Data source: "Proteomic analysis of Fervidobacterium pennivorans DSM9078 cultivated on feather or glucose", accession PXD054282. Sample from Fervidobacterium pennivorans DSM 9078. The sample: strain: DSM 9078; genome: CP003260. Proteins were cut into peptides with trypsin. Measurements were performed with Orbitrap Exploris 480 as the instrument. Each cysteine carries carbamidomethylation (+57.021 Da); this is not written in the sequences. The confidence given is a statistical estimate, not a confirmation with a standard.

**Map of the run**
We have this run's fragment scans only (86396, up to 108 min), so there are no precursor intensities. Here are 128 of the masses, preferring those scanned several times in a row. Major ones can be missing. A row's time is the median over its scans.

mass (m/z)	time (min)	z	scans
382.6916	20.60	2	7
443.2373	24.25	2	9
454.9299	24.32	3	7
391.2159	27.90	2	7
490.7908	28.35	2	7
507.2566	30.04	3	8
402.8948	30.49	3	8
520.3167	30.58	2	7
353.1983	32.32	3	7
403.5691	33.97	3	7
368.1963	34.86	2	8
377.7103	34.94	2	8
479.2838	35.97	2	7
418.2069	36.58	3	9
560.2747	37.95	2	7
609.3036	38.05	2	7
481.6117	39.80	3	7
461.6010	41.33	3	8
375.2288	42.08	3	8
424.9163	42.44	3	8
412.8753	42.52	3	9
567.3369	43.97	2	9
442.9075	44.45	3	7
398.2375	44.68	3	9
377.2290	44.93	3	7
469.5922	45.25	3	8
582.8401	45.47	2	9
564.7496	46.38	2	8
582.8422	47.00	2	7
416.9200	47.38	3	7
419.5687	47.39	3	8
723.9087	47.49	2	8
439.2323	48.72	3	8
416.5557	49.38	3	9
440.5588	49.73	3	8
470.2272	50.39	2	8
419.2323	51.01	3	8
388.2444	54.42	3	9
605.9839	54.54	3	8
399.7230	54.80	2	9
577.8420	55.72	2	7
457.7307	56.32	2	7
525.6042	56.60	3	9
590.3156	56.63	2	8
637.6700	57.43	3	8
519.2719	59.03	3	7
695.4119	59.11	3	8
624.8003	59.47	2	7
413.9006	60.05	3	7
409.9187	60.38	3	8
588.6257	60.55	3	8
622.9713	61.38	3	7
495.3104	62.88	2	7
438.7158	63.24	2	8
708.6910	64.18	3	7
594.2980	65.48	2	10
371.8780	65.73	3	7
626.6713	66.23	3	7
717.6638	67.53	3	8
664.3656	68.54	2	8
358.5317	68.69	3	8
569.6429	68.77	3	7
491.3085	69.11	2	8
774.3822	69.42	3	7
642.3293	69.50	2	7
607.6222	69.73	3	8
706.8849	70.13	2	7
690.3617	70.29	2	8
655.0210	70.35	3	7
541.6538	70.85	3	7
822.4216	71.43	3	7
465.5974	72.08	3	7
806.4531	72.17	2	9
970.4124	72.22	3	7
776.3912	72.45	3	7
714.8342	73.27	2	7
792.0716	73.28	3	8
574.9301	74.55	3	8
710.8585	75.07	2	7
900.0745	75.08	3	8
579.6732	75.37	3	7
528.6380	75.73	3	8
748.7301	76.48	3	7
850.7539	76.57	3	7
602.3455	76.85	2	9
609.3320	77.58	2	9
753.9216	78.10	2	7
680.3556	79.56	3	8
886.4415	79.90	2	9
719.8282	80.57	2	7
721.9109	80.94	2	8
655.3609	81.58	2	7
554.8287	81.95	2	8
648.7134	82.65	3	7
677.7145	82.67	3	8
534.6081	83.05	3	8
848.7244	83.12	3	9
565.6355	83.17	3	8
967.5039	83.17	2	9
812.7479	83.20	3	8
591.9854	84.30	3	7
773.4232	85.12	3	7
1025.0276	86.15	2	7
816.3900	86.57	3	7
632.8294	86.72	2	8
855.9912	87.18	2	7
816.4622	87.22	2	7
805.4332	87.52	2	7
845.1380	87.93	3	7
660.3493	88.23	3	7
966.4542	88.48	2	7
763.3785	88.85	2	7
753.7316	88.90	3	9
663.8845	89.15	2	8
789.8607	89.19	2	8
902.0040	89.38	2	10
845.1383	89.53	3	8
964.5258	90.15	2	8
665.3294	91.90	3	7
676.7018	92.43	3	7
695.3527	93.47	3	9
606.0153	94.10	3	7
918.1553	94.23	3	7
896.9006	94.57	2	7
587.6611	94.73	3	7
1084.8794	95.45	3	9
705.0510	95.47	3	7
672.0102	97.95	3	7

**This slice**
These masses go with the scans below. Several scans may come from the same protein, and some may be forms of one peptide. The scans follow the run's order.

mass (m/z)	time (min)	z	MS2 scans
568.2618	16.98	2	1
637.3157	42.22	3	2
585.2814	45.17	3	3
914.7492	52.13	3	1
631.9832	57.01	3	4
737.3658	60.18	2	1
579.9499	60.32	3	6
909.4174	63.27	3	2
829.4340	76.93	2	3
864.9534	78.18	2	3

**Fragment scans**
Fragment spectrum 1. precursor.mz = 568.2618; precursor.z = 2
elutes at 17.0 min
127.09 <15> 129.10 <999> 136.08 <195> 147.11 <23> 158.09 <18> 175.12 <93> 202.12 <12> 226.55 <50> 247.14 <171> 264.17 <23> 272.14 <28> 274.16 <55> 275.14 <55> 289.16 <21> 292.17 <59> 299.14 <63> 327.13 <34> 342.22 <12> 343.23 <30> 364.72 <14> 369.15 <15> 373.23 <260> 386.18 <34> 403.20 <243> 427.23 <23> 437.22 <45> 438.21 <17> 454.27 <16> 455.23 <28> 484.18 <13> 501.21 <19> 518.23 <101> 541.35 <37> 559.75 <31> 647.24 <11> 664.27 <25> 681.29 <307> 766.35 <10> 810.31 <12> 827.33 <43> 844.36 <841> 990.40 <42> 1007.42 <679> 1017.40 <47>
Marked peaks: [(136.08, "imm. Y"), (158.09, "y1-NH3"), (175.12, "y1"), (264.17, "a2"), (272.14, "y2-NH3"), (274.16, "b2-H2O"), (275.14, "b2-NH3"), (289.16, "y2"), (292.17, "b2"), (299.14, "internal YY-CO"), (327.13, "internal YY"), (386.18, "y3-NH3"), (403.20, "y3"), (427.23, "a3"), (437.22, "b3-H2O"), (455.23, "b3"), (501.21, "y4-NH3"), (518.23, "y4"), (559.75, "precursor-NH3^2"), (664.27, "y5-NH3"), (681.29, "y5"), (827.33, "y6-NH3"), (844.36, "y6"), (990.40, "y7-NH3"), (1007.42, "y7")]
Matches:
#1 KYYYDNNR - 0.99

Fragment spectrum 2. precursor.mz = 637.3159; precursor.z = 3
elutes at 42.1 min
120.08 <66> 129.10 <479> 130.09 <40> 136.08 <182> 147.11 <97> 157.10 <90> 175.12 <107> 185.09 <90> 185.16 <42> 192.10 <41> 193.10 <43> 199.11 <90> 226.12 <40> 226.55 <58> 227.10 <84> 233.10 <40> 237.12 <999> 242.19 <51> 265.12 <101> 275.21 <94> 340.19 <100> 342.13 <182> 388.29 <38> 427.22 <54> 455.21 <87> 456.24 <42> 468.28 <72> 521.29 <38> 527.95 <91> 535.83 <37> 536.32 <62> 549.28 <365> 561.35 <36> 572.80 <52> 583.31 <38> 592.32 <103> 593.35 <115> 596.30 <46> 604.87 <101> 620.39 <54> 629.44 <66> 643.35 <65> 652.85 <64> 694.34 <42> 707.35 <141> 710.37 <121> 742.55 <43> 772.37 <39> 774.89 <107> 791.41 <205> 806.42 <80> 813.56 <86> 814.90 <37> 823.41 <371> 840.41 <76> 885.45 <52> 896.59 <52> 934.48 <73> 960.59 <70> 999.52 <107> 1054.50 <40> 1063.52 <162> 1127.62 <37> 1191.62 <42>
Marked peaks: [(136.08, "imm. Y"), (175.12, "y1"), (199.11, "internal PE-CO"), (227.10, "internal PE"), (237.12, "a2"), (242.19, "internal LK"), (265.12, "b2"), (342.13, "internal PED"), (455.21, "internal PEDL"), (521.29, "y4"), (549.28, "y14^3"), (583.31, "internal PEDLK"), (592.32, "y5"), (596.30, "y10^2"), (643.35, "y6-CH4SO"), (652.85, "y11^2"), (707.35, "y6"), (710.37, "y12^2"), (774.89, "y13^2"), (791.41, "y14-CH4SO^2"), (806.42, "y7"), (814.90, "y14-NH3^2"), (823.41, "y14^2"), (934.48, "y8"), (999.52, "y9-CH4SO"), (1063.52, "y9"), (1127.62, "y10-CH4SO")]
Matches:
#1 TYPEDLKEQVDAAM[Oxidation]KR - 0.99

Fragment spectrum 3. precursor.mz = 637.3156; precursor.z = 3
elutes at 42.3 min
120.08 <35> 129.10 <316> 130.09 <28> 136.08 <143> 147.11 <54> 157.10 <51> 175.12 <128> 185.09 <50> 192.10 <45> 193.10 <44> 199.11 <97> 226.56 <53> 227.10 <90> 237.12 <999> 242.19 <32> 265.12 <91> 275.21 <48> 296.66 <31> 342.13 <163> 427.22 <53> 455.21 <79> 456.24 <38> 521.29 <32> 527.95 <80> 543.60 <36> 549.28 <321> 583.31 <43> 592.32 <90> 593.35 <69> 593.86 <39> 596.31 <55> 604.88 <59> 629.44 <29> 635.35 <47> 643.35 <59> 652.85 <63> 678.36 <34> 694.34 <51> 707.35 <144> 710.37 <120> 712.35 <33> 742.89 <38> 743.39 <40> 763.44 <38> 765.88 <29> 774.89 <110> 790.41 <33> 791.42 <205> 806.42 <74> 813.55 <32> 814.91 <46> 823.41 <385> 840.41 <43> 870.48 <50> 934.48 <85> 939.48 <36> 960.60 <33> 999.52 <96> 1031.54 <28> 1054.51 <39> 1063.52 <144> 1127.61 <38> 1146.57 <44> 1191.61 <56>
The same precursor as scan 2 and at about the same time. The peaks in common include scan 2's y8, y9, y10^2, y11^2, y12^2, y13^2, y14^2 and y14^3.
Marked peaks: [(136.08, "imm. Y"), (175.12, "y1"), (199.11, "internal PE-CO"), (227.10, "internal PE"), (237.12, "a2"), (242.19, "internal LK"), (265.12, "b2"), (296.66, "y5^2"), (342.13, "internal PED"), (455.21, "internal PEDL"), (521.29, "y4"), (549.28, "y14^3"), (583.31, "internal PEDLK"), (592.32, "y5"), (596.31, "y10^2"), (643.35, "y6-CH4SO"), (652.85, "y11^2"), (678.36, "y12-CH4SO^2"), (707.35, "y6"), (710.37, "y12^2"), (712.35, "internal PEDLKE"), (742.89, "y13-CH4SO^2"), (743.39, "y13-CH4SO^2+i"), (765.88, "y13-H2O^2"), (774.89, "y13^2"), (791.42, "y14-CH4SO^2"), (806.42, "y7"), (814.91, "y14-NH3^2"), (823.41, "y14^2"), (870.48, "y8-CH4SO"), (934.48, "y8"), (999.52, "y9-CH4SO"), (1063.52, "y9"), (1127.61, "y10-CH4SO"), (1191.61, "y10")]
Matches:
#1 TYPEDLKEQVDAAM[Oxidation]KR - 0.99

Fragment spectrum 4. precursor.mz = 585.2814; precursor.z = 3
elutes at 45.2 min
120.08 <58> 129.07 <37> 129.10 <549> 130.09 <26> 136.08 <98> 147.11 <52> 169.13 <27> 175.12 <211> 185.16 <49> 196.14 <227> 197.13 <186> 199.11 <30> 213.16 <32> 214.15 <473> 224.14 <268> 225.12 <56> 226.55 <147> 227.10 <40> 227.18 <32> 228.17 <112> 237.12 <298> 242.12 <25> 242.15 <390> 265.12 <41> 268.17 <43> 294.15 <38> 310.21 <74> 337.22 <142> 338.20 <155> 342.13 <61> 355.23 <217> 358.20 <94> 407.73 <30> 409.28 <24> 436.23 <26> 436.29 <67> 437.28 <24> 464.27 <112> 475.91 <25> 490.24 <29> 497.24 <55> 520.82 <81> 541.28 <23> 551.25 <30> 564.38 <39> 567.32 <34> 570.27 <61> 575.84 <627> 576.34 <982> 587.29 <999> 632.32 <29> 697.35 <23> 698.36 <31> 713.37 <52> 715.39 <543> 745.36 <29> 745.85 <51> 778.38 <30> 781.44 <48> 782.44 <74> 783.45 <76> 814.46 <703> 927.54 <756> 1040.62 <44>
Against scan 3, the neutral mass is about 156.10 Da lighter. Shared peaks include scan 3's b2. Moved by the same mass, divided by the ion's charge: scan 3's y5 to 436.23 (y4 here), y6 to 551.25 (y5 here), y8 to 778.38 (y7 here), y12^2 to 632.32 (y11^2 here), y14^2 to 745.36 (y13^2 here).
Marked peaks: [(129.10, "y1-H2O"), (130.09, "y1-NH3"), (136.08, "imm. Y"), (147.11, "y1"), (237.12, "a2"), (265.12, "b2"), (294.15, "y2"), (436.23, "y4"), (497.24, "y13^3"), (551.25, "y5"), (632.32, "y11^2"), (713.37, "y13-CH4SO^2"), (745.36, "y13^2"), (778.38, "y7")]
Matches:
#1 TYPEDLKEQVDAAM[Oxidation]K - 0.90

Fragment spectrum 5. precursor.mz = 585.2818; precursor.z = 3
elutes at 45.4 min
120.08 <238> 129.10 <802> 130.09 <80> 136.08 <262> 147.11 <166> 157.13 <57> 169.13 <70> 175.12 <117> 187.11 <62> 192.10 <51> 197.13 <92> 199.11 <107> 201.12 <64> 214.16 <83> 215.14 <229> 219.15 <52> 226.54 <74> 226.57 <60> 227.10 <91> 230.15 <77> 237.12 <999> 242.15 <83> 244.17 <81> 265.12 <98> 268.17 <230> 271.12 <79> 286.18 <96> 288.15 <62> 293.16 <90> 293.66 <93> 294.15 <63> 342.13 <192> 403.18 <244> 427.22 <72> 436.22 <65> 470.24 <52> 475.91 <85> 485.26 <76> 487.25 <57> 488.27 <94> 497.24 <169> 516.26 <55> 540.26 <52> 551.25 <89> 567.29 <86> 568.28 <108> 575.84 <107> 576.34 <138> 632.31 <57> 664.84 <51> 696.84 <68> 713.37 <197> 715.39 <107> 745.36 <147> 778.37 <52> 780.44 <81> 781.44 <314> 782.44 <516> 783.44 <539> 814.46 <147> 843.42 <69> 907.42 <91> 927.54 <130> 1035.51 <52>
Same precursor as scan 4 and at about the same time. The peaks in common include that scan's y1, y2, y4, y5, y7, y11^2, y13^2 and y13^3.
Marked peaks: [(129.10, "y1-H2O"), (130.09, "y1-NH3"), (136.08, "imm. Y"), (147.11, "y1"), (230.15, "y2-CH4SO"), (237.12, "a2"), (265.12, "b2"), (294.15, "y2"), (342.13, "internal PED"), (436.22, "y4"), (497.24, "y13^3"), (551.25, "y5"), (632.31, "y11^2"), (664.84, "y12-CH4SO^2"), (696.84, "y12^2"), (713.37, "y13-CH4SO^2"), (745.36, "y13^2"), (778.37, "y7"), (843.42, "y8-CH4SO"), (907.42, "y8"), (1035.51, "y9")]
Matches:
#1 TYPEDLKEQVDAAM[Oxidation]K - 0.99

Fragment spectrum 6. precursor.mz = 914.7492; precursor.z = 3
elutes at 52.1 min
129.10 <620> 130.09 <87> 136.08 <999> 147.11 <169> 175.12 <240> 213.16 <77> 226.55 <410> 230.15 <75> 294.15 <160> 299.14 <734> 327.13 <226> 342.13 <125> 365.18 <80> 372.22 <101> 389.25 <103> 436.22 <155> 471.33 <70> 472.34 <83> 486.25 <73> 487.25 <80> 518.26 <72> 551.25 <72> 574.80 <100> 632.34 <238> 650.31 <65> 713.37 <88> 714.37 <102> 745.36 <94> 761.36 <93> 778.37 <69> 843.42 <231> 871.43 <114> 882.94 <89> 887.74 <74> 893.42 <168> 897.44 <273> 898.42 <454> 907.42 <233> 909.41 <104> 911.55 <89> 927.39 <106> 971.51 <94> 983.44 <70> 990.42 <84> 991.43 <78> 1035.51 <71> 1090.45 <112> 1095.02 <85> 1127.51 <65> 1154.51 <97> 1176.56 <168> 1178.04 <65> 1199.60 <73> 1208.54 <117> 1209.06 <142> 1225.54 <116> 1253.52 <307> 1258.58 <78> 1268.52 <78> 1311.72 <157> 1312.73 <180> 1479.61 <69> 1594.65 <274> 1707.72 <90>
Compared with scan 5, this peptide measures about 988.40 Da heavier. Shared peaks include scan 5's y1, y2, y4, y5, y7, y8, y9 and y13^2. Shifted by that mass: scan 5's b2 to 1253.52 (b9 here).
Marked peaks: [(129.10, "y1-H2O"), (130.09, "y1-NH3"), (136.08, "imm. Y"), (147.11, "y1"), (230.15, "y2-CH4SO"), (294.15, "y2"), (299.14, "a2"), (327.13, "b2"), (342.13, "internal PED"), (365.18, "y3"), (372.22, "y4-CH4SO"), (436.22, "y4"), (486.25, "internal EDLK"), (487.25, "y5-CH4SO"), (518.26, "y9^2"), (551.25, "y5"), (574.80, "y10^2"), (650.31, "y6"), (714.37, "y7-CH4SO"), (745.36, "y13^2"), (778.37, "y7"), (843.42, "y8-CH4SO"), (907.42, "y8"), (909.41, "b14-H2O^2"), (971.51, "y9-CH4SO"), (1035.51, "y9"), (1090.45, "b8"), (1176.56, "y20-CH4SO^2"), (1208.54, "y20^2"), (1253.52, "b9"), (1479.61, "b11"), (1594.65, "b12"), (1707.72, "b13")]
Matches:
#1 YYYDNNRTYPEDLKEQVDAAM[Oxidation]K - 0.99

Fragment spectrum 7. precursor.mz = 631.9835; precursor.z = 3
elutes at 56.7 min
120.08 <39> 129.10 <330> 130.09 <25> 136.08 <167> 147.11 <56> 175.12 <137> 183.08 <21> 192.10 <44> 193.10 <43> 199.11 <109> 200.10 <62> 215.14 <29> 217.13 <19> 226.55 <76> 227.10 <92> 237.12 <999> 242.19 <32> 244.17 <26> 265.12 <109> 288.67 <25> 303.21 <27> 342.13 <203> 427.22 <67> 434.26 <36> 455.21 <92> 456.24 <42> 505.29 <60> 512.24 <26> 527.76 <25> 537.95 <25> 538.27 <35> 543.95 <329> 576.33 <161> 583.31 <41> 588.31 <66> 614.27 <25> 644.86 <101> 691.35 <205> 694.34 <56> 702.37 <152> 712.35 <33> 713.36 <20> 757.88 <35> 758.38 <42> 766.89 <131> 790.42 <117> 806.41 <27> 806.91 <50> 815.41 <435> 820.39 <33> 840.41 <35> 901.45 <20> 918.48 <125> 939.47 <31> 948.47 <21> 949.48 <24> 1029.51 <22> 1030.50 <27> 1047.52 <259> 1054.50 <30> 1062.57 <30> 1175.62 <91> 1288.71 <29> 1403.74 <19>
Compared with scan 3, this peptide measures about 16.00 Da lighter. Recurring here: that scan's b2 and y1. Shifted by that mass, divided by the ion's charge: scan 3's y4 to 505.29, y5 to 576.33, y5^2 to 288.67, y6 to 691.35, y7 to 790.42.
Marked peaks: [(136.08, "imm. Y"), (175.12, "y1"), (199.11, "internal PE-CO"), (227.10, "internal PE"), (237.12, "a2"), (242.19, "internal LK"), (265.12, "b2"), (288.67, "y5^2"), (303.21, "y2"), (342.13, "internal PED"), (434.26, "y3"), (455.21, "internal PEDL"), (505.29, "y4"), (543.95, "y14^3"), (576.33, "y5"), (583.31, "internal PEDLK"), (588.31, "y10^2"), (644.86, "y11^2"), (691.35, "y6"), (702.37, "y12^2"), (712.35, "internal PEDLKE"), (757.88, "y13-H2O^2"), (758.38, "y13-NH3^2"), (766.89, "y13^2"), (790.42, "y7"), (806.41, "y14-H2O^2"), (806.91, "y14-NH3^2"), (815.41, "y14^2"), (901.45, "y8-NH3"), (918.48, "y8"), (1029.51, "y9-H2O"), (1030.50, "y9-NH3"), (1047.52, "y9"), (1175.62, "y10"), (1288.71, "y11"), (1403.74, "y12")]
Matches:
#1 TYPEDLKEQVDAAMKR - 0.99

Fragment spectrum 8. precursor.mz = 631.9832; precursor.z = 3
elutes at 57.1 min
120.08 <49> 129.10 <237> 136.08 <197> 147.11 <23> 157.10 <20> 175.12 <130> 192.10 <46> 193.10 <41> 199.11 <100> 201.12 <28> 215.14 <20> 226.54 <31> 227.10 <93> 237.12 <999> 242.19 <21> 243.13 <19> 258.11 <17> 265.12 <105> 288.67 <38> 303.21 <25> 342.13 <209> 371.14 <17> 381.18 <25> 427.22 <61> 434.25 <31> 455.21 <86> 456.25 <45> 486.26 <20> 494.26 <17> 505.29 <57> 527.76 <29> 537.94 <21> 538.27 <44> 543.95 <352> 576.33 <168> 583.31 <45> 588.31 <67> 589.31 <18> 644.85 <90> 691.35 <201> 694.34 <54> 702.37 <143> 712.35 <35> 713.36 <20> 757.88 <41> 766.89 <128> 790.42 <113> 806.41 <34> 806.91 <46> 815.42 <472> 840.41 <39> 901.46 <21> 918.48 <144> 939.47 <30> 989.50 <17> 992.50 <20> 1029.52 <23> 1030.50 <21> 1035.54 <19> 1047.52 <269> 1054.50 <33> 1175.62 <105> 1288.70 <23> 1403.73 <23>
The same precursor as scan 7 and at about the same time. Shared peaks include that scan's y10^2, y11, y11^2, y12, y12^2, y13^2, y14^2 and y14^3.
Marked peaks: [(136.08, "imm. Y"), (175.12, "y1"), (199.11, "internal PE-CO"), (227.10, "internal PE"), (237.12, "a2"), (242.19, "internal LK"), (258.11, "internal EQ"), (265.12, "b2"), (288.67, "y5^2"), (303.21, "y2"), (342.13, "internal PED"), (434.25, "y3"), (455.21, "internal PEDL"), (486.26, "internal EDLK"), (505.29, "y4"), (543.95, "y14^3"), (576.33, "y5"), (583.31, "internal PEDLK"), (588.31, "y10^2"), (644.85, "y11^2"), (691.35, "y6"), (702.37, "y12^2"), (712.35, "internal PEDLKE"), (757.88, "y13-H2O^2"), (766.89, "y13^2"), (790.42, "y7"), (806.41, "y14-H2O^2"), (806.91, "y14-NH3^2"), (815.42, "y14^2"), (901.46, "y8-NH3"), (918.48, "y8"), (1029.52, "y9-H2O"), (1030.50, "y9-NH3"), (1047.52, "y9"), (1175.62, "y10"), (1288.70, "y11"), (1403.73, "y12")]
Matches:
#1 TYPEDLKEQVDAAMKR - 0.99

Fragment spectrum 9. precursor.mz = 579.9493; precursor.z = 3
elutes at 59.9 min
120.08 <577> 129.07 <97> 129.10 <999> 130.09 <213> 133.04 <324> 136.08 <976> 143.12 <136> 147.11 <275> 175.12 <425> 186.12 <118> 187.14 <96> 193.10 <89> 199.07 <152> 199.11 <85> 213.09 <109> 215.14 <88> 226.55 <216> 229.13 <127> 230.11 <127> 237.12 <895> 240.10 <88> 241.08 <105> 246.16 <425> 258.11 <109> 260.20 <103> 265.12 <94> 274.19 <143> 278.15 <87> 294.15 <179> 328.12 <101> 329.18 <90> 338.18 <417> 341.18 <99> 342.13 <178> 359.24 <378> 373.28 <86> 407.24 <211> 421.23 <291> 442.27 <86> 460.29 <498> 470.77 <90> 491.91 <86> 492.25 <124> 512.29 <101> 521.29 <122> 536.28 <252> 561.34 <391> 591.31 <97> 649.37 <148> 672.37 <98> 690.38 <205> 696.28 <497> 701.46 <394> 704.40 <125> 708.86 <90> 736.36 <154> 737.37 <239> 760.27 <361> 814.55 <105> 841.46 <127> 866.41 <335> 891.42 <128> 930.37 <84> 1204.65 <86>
Against scan 4, this peptide measures about 16.00 Da lighter. The peaks in common include that scan's b2 and y1. Moved by the same mass, divided by the ion's charge: scan 4's y2 to 278.15, y13^2 to 737.37, y13^3 to 491.91.
Marked peaks: [(129.10, "y1-H2O"), (130.09, "y1-NH3"), (136.08, "imm. Y"), (147.11, "y1"), (237.12, "a2"), (258.11, "internal DAA"), (265.12, "b2"), (278.15, "y2"), (342.13, "internal PED"), (491.91, "y13^3"), (492.25, "y13^3+i"), (737.37, "y13^2"), (891.42, "y8")]
Matches:
#1 TYPEDLKEQVDAAMK - 0.90
Apparently also in the isolation window: GVHIEICGICM[Oxidation]DYR [z=3] - y1 175.12, b3 294.15, y2 338.18, b4 407.24, b5 536.28, b6 649.37, y5 760.27, y7 930.37

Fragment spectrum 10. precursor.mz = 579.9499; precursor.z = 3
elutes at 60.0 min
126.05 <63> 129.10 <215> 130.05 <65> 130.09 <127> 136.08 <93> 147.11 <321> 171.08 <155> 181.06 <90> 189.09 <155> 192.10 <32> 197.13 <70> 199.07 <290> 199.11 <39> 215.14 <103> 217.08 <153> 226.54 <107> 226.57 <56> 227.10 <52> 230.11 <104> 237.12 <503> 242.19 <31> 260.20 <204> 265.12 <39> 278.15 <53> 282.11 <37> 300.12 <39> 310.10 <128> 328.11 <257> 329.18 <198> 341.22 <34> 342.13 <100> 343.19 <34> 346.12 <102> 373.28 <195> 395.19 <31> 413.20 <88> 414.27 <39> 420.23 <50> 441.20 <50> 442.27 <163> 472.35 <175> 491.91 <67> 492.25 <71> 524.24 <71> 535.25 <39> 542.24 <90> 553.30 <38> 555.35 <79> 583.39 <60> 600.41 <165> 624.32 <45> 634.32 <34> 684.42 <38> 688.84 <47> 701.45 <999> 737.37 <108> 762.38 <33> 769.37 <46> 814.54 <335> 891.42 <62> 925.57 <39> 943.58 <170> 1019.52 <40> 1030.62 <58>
Same precursor as scan 9 and at about the same time. The peaks in common include scan 9's b2, y1, y2, y8, y13^2 and y13^3.
Marked peaks: [(129.10, "y1-H2O"), (130.09, "y1-NH3"), (136.08, "imm. Y"), (147.11, "y1"), (237.12, "a2"), (265.12, "b2"), (278.15, "y2"), (342.13, "internal PED"), (420.23, "y4"), (491.91, "y13^3"), (492.25, "y13^3+i"), (535.25, "y5"), (624.32, "y11^2"), (634.32, "y6"), (688.84, "y12^2"), (737.37, "y13^2"), (762.38, "y7"), (891.42, "y8"), (1019.52, "y9")]
Matches:
#1 TYPEDLKEQVDAAMK - 0.99
Apparently also in the isolation window: ESEITQVILK [z=2] - b2 217.08, y2 260.20, b3 346.12, y3 373.28, y4 472.35, y5 600.41, y6 701.45, y7 814.54, y8 943.58

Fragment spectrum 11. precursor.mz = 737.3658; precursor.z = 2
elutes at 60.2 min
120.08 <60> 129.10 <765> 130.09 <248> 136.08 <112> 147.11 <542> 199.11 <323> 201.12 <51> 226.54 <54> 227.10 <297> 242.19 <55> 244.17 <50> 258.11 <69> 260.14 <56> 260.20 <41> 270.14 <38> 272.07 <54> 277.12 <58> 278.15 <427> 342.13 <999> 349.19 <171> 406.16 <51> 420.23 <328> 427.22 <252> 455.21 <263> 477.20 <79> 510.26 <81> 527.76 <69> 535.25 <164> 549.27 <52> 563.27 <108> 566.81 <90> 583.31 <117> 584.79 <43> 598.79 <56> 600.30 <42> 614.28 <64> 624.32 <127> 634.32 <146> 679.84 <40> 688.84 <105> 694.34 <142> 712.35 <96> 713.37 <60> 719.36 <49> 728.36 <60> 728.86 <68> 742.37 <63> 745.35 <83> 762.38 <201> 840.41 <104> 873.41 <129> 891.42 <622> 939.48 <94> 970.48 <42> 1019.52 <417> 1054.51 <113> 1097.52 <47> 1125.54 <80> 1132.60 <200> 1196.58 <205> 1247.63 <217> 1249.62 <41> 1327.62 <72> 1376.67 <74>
Against scan 9, the neutral mass is about 264.11 Da lighter. Recurring here: scan 9's y1, y2 and y8.
Marked peaks: [(129.10, "y1-H2O"), (130.09, "y1-NH3"), (147.11, "y1"), (199.11, "a2"), (227.10, "b2"), (242.19, "internal LK"), (258.11, "internal EQ"), (260.14, "y2-H2O"), (278.15, "y2"), (342.13, "b3"), (349.19, "y3"), (420.23, "y4"), (427.22, "a4"), (455.21, "b4"), (510.26, "y9^2"), (527.76, "b9^2"), (535.25, "y5"), (563.27, "b10^2"), (566.81, "y10^2"), (583.31, "b5"), (598.79, "b11^2"), (624.32, "y11^2"), (634.32, "y6"), (679.84, "y12-H2O^2"), (688.84, "y12^2"), (694.34, "b6-H2O"), (712.35, "b6"), (728.36, "precursor-H2O^2"), (728.86, "precursor-H2O^2+i"), (745.35, "y7-NH3"), (762.38, "y7"), (840.41, "b7"), (873.41, "y8-H2O"), (891.42, "y8"), (939.48, "b8"), (1019.52, "y9"), (1054.51, "b9"), (1125.54, "b10"), (1132.60, "y10"), (1196.58, "b11"), (1247.63, "y11"), (1327.62, "b12"), (1376.67, "y12")]
Matches:
#1 PEDLKEQVDAAMK - 0.99

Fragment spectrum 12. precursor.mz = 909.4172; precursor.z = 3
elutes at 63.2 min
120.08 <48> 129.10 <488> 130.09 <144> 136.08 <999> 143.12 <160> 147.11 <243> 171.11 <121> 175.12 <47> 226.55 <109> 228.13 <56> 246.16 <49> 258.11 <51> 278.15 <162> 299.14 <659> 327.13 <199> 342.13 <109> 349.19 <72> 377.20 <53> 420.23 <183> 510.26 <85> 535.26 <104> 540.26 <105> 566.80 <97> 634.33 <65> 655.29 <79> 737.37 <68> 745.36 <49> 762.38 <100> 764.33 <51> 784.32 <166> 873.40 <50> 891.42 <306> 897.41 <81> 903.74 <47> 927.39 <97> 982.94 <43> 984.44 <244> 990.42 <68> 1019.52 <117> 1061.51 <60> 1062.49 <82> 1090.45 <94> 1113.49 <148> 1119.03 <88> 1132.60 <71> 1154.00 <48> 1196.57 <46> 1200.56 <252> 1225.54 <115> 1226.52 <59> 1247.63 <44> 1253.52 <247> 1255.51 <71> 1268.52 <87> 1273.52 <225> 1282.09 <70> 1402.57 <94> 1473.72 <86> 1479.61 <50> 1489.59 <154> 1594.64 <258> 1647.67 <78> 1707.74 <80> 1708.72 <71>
Relative to scan 6, this peptide measures about 16.00 Da lighter. Recurring here: that scan's b2, b8, b9, b11, b12, b13 and y1. Moved by the same mass: that scan's y2 to 278.15, y3 to 349.19, y4 to 420.23, y5 to 535.26, y6 to 634.33.
Marked peaks: [(129.10, "y1-H2O"), (130.09, "y1-NH3"), (136.08, "imm. Y"), (147.11, "y1"), (228.13, "internal QV"), (258.11, "internal EQ"), (278.15, "y2"), (299.14, "a2"), (327.13, "b2"), (342.13, "internal PED"), (349.19, "y3"), (420.23, "y4"), (510.26, "y9^2"), (535.26, "y5"), (566.80, "y10^2"), (634.33, "y6"), (737.37, "y13^2"), (745.36, "y7-NH3"), (762.38, "y7"), (873.40, "y8-H2O"), (891.42, "y8"), (903.74, "precursor-NH3^3"), (982.94, "b15^2"), (1019.52, "y9"), (1061.51, "y18^2"), (1090.45, "b8"), (1119.03, "y19^2"), (1132.60, "y10"), (1200.56, "y20^2"), (1247.63, "y11"), (1253.52, "b9"), (1282.09, "y21^2"), (1473.72, "y13"), (1479.61, "b11"), (1594.64, "b12"), (1707.74, "b13")]
Matches:
#1 YYYDNNRTYPEDLKEQVDAAMK - 0.99

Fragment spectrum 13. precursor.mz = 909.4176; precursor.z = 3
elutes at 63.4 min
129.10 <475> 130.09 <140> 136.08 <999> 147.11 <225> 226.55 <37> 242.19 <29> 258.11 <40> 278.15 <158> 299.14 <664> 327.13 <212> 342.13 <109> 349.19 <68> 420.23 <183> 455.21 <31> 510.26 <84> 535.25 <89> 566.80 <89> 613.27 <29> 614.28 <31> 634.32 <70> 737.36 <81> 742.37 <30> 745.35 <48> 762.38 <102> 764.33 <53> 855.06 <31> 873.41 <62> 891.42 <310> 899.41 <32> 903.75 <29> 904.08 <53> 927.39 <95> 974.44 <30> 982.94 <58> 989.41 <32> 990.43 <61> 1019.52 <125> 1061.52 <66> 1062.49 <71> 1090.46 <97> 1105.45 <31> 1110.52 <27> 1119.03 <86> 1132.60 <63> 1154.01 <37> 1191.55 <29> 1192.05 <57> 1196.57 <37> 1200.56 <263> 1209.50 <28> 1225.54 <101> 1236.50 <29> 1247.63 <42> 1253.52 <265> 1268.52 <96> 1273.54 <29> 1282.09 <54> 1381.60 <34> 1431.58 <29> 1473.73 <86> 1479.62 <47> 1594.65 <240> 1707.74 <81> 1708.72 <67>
The same precursor as scan 12 and at about the same time. The peaks in common include that scan's y10^2, y11, y13, y13^2, y18^2, y19^2, y20^2 and y21^2.
Marked peaks: [(129.10, "y1-H2O"), (130.09, "y1-NH3"), (136.08, "imm. Y"), (147.11, "y1"), (242.19, "internal LK"), (258.11, "internal EQ"), (278.15, "y2"), (299.14, "a2"), (327.13, "b2"), (342.13, "internal PED"), (349.19, "y3"), (420.23, "y4"), (455.21, "internal PEDL"), (510.26, "y9^2"), (535.25, "y5"), (566.80, "y10^2"), (634.32, "y6"), (737.36, "y13^2"), (745.35, "y7-NH3"), (762.38, "y7"), (855.06, "y21^3"), (873.41, "y8-H2O"), (891.42, "y8"), (903.75, "precursor-NH3^3"), (904.08, "precursor-NH3^3+i"), (982.94, "b15^2"), (989.41, "b7"), (1019.52, "y9"), (1061.52, "y18^2"), (1090.46, "b8"), (1110.52, "y19-NH3^2"), (1119.03, "y19^2"), (1132.60, "y10"), (1154.01, "b18^2"), (1191.55, "y20-H2O^2"), (1192.05, "y20-NH3^2"), (1200.56, "y20^2"), (1236.50, "b9-NH3"), (1247.63, "y11"), (1253.52, "b9"), (1282.09, "y21^2"), (1473.73, "y13"), (1479.62, "b11"), (1594.65, "b12"), (1707.74, "b13")]
Matches:
#1 YYYDNNRTYPEDLKEQVDAAMK - 0.99

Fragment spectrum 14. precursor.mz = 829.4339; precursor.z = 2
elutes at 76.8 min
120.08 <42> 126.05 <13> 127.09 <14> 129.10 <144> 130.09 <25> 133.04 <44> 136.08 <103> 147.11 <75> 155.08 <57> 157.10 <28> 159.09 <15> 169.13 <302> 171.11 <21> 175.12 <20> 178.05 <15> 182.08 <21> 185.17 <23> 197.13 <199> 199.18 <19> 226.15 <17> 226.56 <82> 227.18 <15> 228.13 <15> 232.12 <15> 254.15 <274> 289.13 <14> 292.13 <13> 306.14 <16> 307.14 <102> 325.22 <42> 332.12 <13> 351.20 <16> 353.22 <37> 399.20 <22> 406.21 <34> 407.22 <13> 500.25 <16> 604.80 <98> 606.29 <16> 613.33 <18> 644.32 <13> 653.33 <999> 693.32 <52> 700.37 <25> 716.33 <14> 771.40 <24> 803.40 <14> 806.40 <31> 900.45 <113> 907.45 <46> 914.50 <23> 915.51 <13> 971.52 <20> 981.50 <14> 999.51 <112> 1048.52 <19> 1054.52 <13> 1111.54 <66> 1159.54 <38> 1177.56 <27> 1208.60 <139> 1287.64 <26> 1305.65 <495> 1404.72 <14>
Marked peaks: [(120.08, "imm. F"), (127.09, "internal PG-CO"), (129.10, "a2"), (130.09, "y1-NH3"), (133.04, "imm. C(cam)"), (147.11, "y1"), (155.08, "internal PG"), (157.10, "b2"), (169.13, "internal VP-CO"), (197.13, "internal VP"), (226.15, "a3"), (254.15, "b3"), (289.13, "y2-H2O"), (306.14, "internal GFT"), (307.14, "y2"), (325.22, "a4"), (351.20, "internal VPPG"), (353.22, "b4"), (399.20, "internal PPGF"), (406.21, "y3"), (500.25, "internal PPGFT"), (604.80, "y11^2"), (606.29, "y5"), (613.33, "internal PPGFTI"), (644.32, "y12-H2O^2"), (653.33, "y12^2"), (693.32, "y6"), (806.40, "y7"), (907.45, "y8"), (1054.52, "y9"), (1111.54, "y10"), (1208.60, "y11"), (1287.64, "y12-H2O"), (1305.65, "y12"), (1404.72, "y13")]
Matches:
#1 GVPVPPGFTISAEVCK - 0.99

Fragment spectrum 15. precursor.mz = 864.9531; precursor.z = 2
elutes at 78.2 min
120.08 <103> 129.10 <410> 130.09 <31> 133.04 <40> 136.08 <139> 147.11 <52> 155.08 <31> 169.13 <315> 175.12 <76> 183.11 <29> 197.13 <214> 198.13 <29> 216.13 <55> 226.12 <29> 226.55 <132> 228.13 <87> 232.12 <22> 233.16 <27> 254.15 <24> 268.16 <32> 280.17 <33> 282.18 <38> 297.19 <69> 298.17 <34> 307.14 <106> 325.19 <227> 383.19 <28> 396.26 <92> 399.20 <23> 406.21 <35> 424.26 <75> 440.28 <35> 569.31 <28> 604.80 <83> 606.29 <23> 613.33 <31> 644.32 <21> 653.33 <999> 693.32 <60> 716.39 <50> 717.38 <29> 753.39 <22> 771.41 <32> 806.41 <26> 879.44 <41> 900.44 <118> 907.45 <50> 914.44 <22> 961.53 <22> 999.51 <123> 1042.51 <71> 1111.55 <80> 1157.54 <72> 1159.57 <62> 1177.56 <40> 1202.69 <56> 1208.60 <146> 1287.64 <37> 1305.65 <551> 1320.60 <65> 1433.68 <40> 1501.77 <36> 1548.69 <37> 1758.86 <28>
Against scan 14, this peptide measures about 71.04 Da heavier. Recurring here: scan 14's y6, y7, y8, y10, y11, y11^2, y12 and y12^2. Moved by the same mass: scan 14's b2 to 228.13 (b3 here), b3 to 325.19 (b4 here), b4 to 424.26 (b5 here).
Marked peaks: [(120.08, "imm. F"), (129.10, "y1-H2O"), (130.09, "y1-NH3"), (133.04, "imm. C(cam)"), (147.11, "y1"), (155.08, "internal PG"), (169.13, "internal VP-CO"), (197.13, "internal VP"), (228.13, "b3"), (254.15, "internal GVP"), (297.19, "a4"), (307.14, "y2"), (325.19, "b4"), (396.26, "a5"), (399.20, "internal PPGF"), (406.21, "y3"), (424.26, "b5"), (604.80, "y11^2"), (606.29, "y5"), (613.33, "internal PPGFTI"), (644.32, "y12-H2O^2"), (653.33, "y12^2"), (693.32, "y6"), (806.41, "y7"), (907.45, "y8"), (1111.55, "y10"), (1208.60, "y11"), (1287.64, "y12-H2O"), (1305.65, "y12"), (1501.77, "y14")]
Matches:
#1 AGVPVPPGFTISAEVCK - 0.99

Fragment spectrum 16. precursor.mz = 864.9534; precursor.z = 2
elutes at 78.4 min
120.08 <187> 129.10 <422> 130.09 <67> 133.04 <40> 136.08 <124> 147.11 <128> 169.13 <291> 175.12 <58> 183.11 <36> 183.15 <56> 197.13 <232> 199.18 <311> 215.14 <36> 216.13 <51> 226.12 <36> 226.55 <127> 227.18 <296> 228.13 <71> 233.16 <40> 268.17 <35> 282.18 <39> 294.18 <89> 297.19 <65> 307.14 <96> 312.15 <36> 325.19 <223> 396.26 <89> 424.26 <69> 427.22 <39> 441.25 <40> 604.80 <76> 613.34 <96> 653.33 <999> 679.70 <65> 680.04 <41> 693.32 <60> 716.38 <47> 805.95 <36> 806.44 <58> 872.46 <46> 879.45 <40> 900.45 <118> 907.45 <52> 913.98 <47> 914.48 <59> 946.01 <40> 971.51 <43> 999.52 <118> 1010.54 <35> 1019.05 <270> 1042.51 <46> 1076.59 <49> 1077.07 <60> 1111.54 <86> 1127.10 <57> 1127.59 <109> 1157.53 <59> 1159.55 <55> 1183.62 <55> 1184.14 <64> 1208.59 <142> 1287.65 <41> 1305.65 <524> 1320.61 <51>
Same precursor as scan 15 and at about the same time. Shared peaks include scan 15's y2, y6, y8, y10, y11, y11^2, y12 and y12^2.
Marked peaks: [(120.08, "imm. F"), (129.10, "y1-H2O"), (130.09, "y1-NH3"), (133.04, "imm. C(cam)"), (147.11, "y1"), (228.13, "b3"), (294.18, "internal PVP"), (297.19, "a4"), (307.14, "y2"), (325.19, "b4"), (396.26, "a5"), (424.26, "b5"), (604.80, "y11^2"), (613.34, "internal PPGFTI"), (653.33, "y12^2"), (693.32, "y6"), (907.45, "y8"), (1111.54, "y10"), (1208.59, "y11"), (1287.65, "y12-H2O"), (1305.65, "y12")]
Matches:
#1 AGVPVPPGFTISAEVCK - 0.99

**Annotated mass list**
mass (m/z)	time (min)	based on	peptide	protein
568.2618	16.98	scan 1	KYYYDNNR	Pyruvate, phosphate dikinase (H9UBV4)
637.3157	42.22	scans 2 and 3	TYPEDLKEQVDAAM[Oxidation]KR	Pyruvate, phosphate dikinase (H9UBV4)
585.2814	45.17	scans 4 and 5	TYPEDLKEQVDAAM[Oxidation]K	Pyruvate, phosphate dikinase (H9UBV4)
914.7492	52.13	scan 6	YYYDNNRTYPEDLKEQVDAAM[Oxidation]K	Pyruvate, phosphate dikinase (H9UBV4)
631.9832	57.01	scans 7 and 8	TYPEDLKEQVDAAMKR	Pyruvate, phosphate dikinase (H9UBV4)
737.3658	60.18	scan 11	PEDLKEQVDAAMK	Pyruvate, phosphate dikinase (H9UBV4)
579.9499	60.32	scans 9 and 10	TYPEDLKEQVDAAMK	Pyruvate, phosphate dikinase (H9UBV4)
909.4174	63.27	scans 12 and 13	YYYDNNRTYPEDLKEQVDAAMK	Pyruvate, phosphate dikinase (H9UBV4)
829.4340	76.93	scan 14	GVPVPPGFTISAEVCK	Pyruvate, phosphate dikinase (H9UBV4)
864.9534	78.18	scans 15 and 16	AGVPVPPGFTISAEVCK	Pyruvate, phosphate dikinase (H9UBV4)

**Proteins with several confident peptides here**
- Scans 1, 2, 3, 4, 5, 6, 7, 8, 9, 10, 11, 12, 13, 14, 15 and 16: 7 peptides of Pyruvate, phosphate dikinase (Ferpe_0884, H9UBV4). These scans cover residues 37-76 of its 881 residues.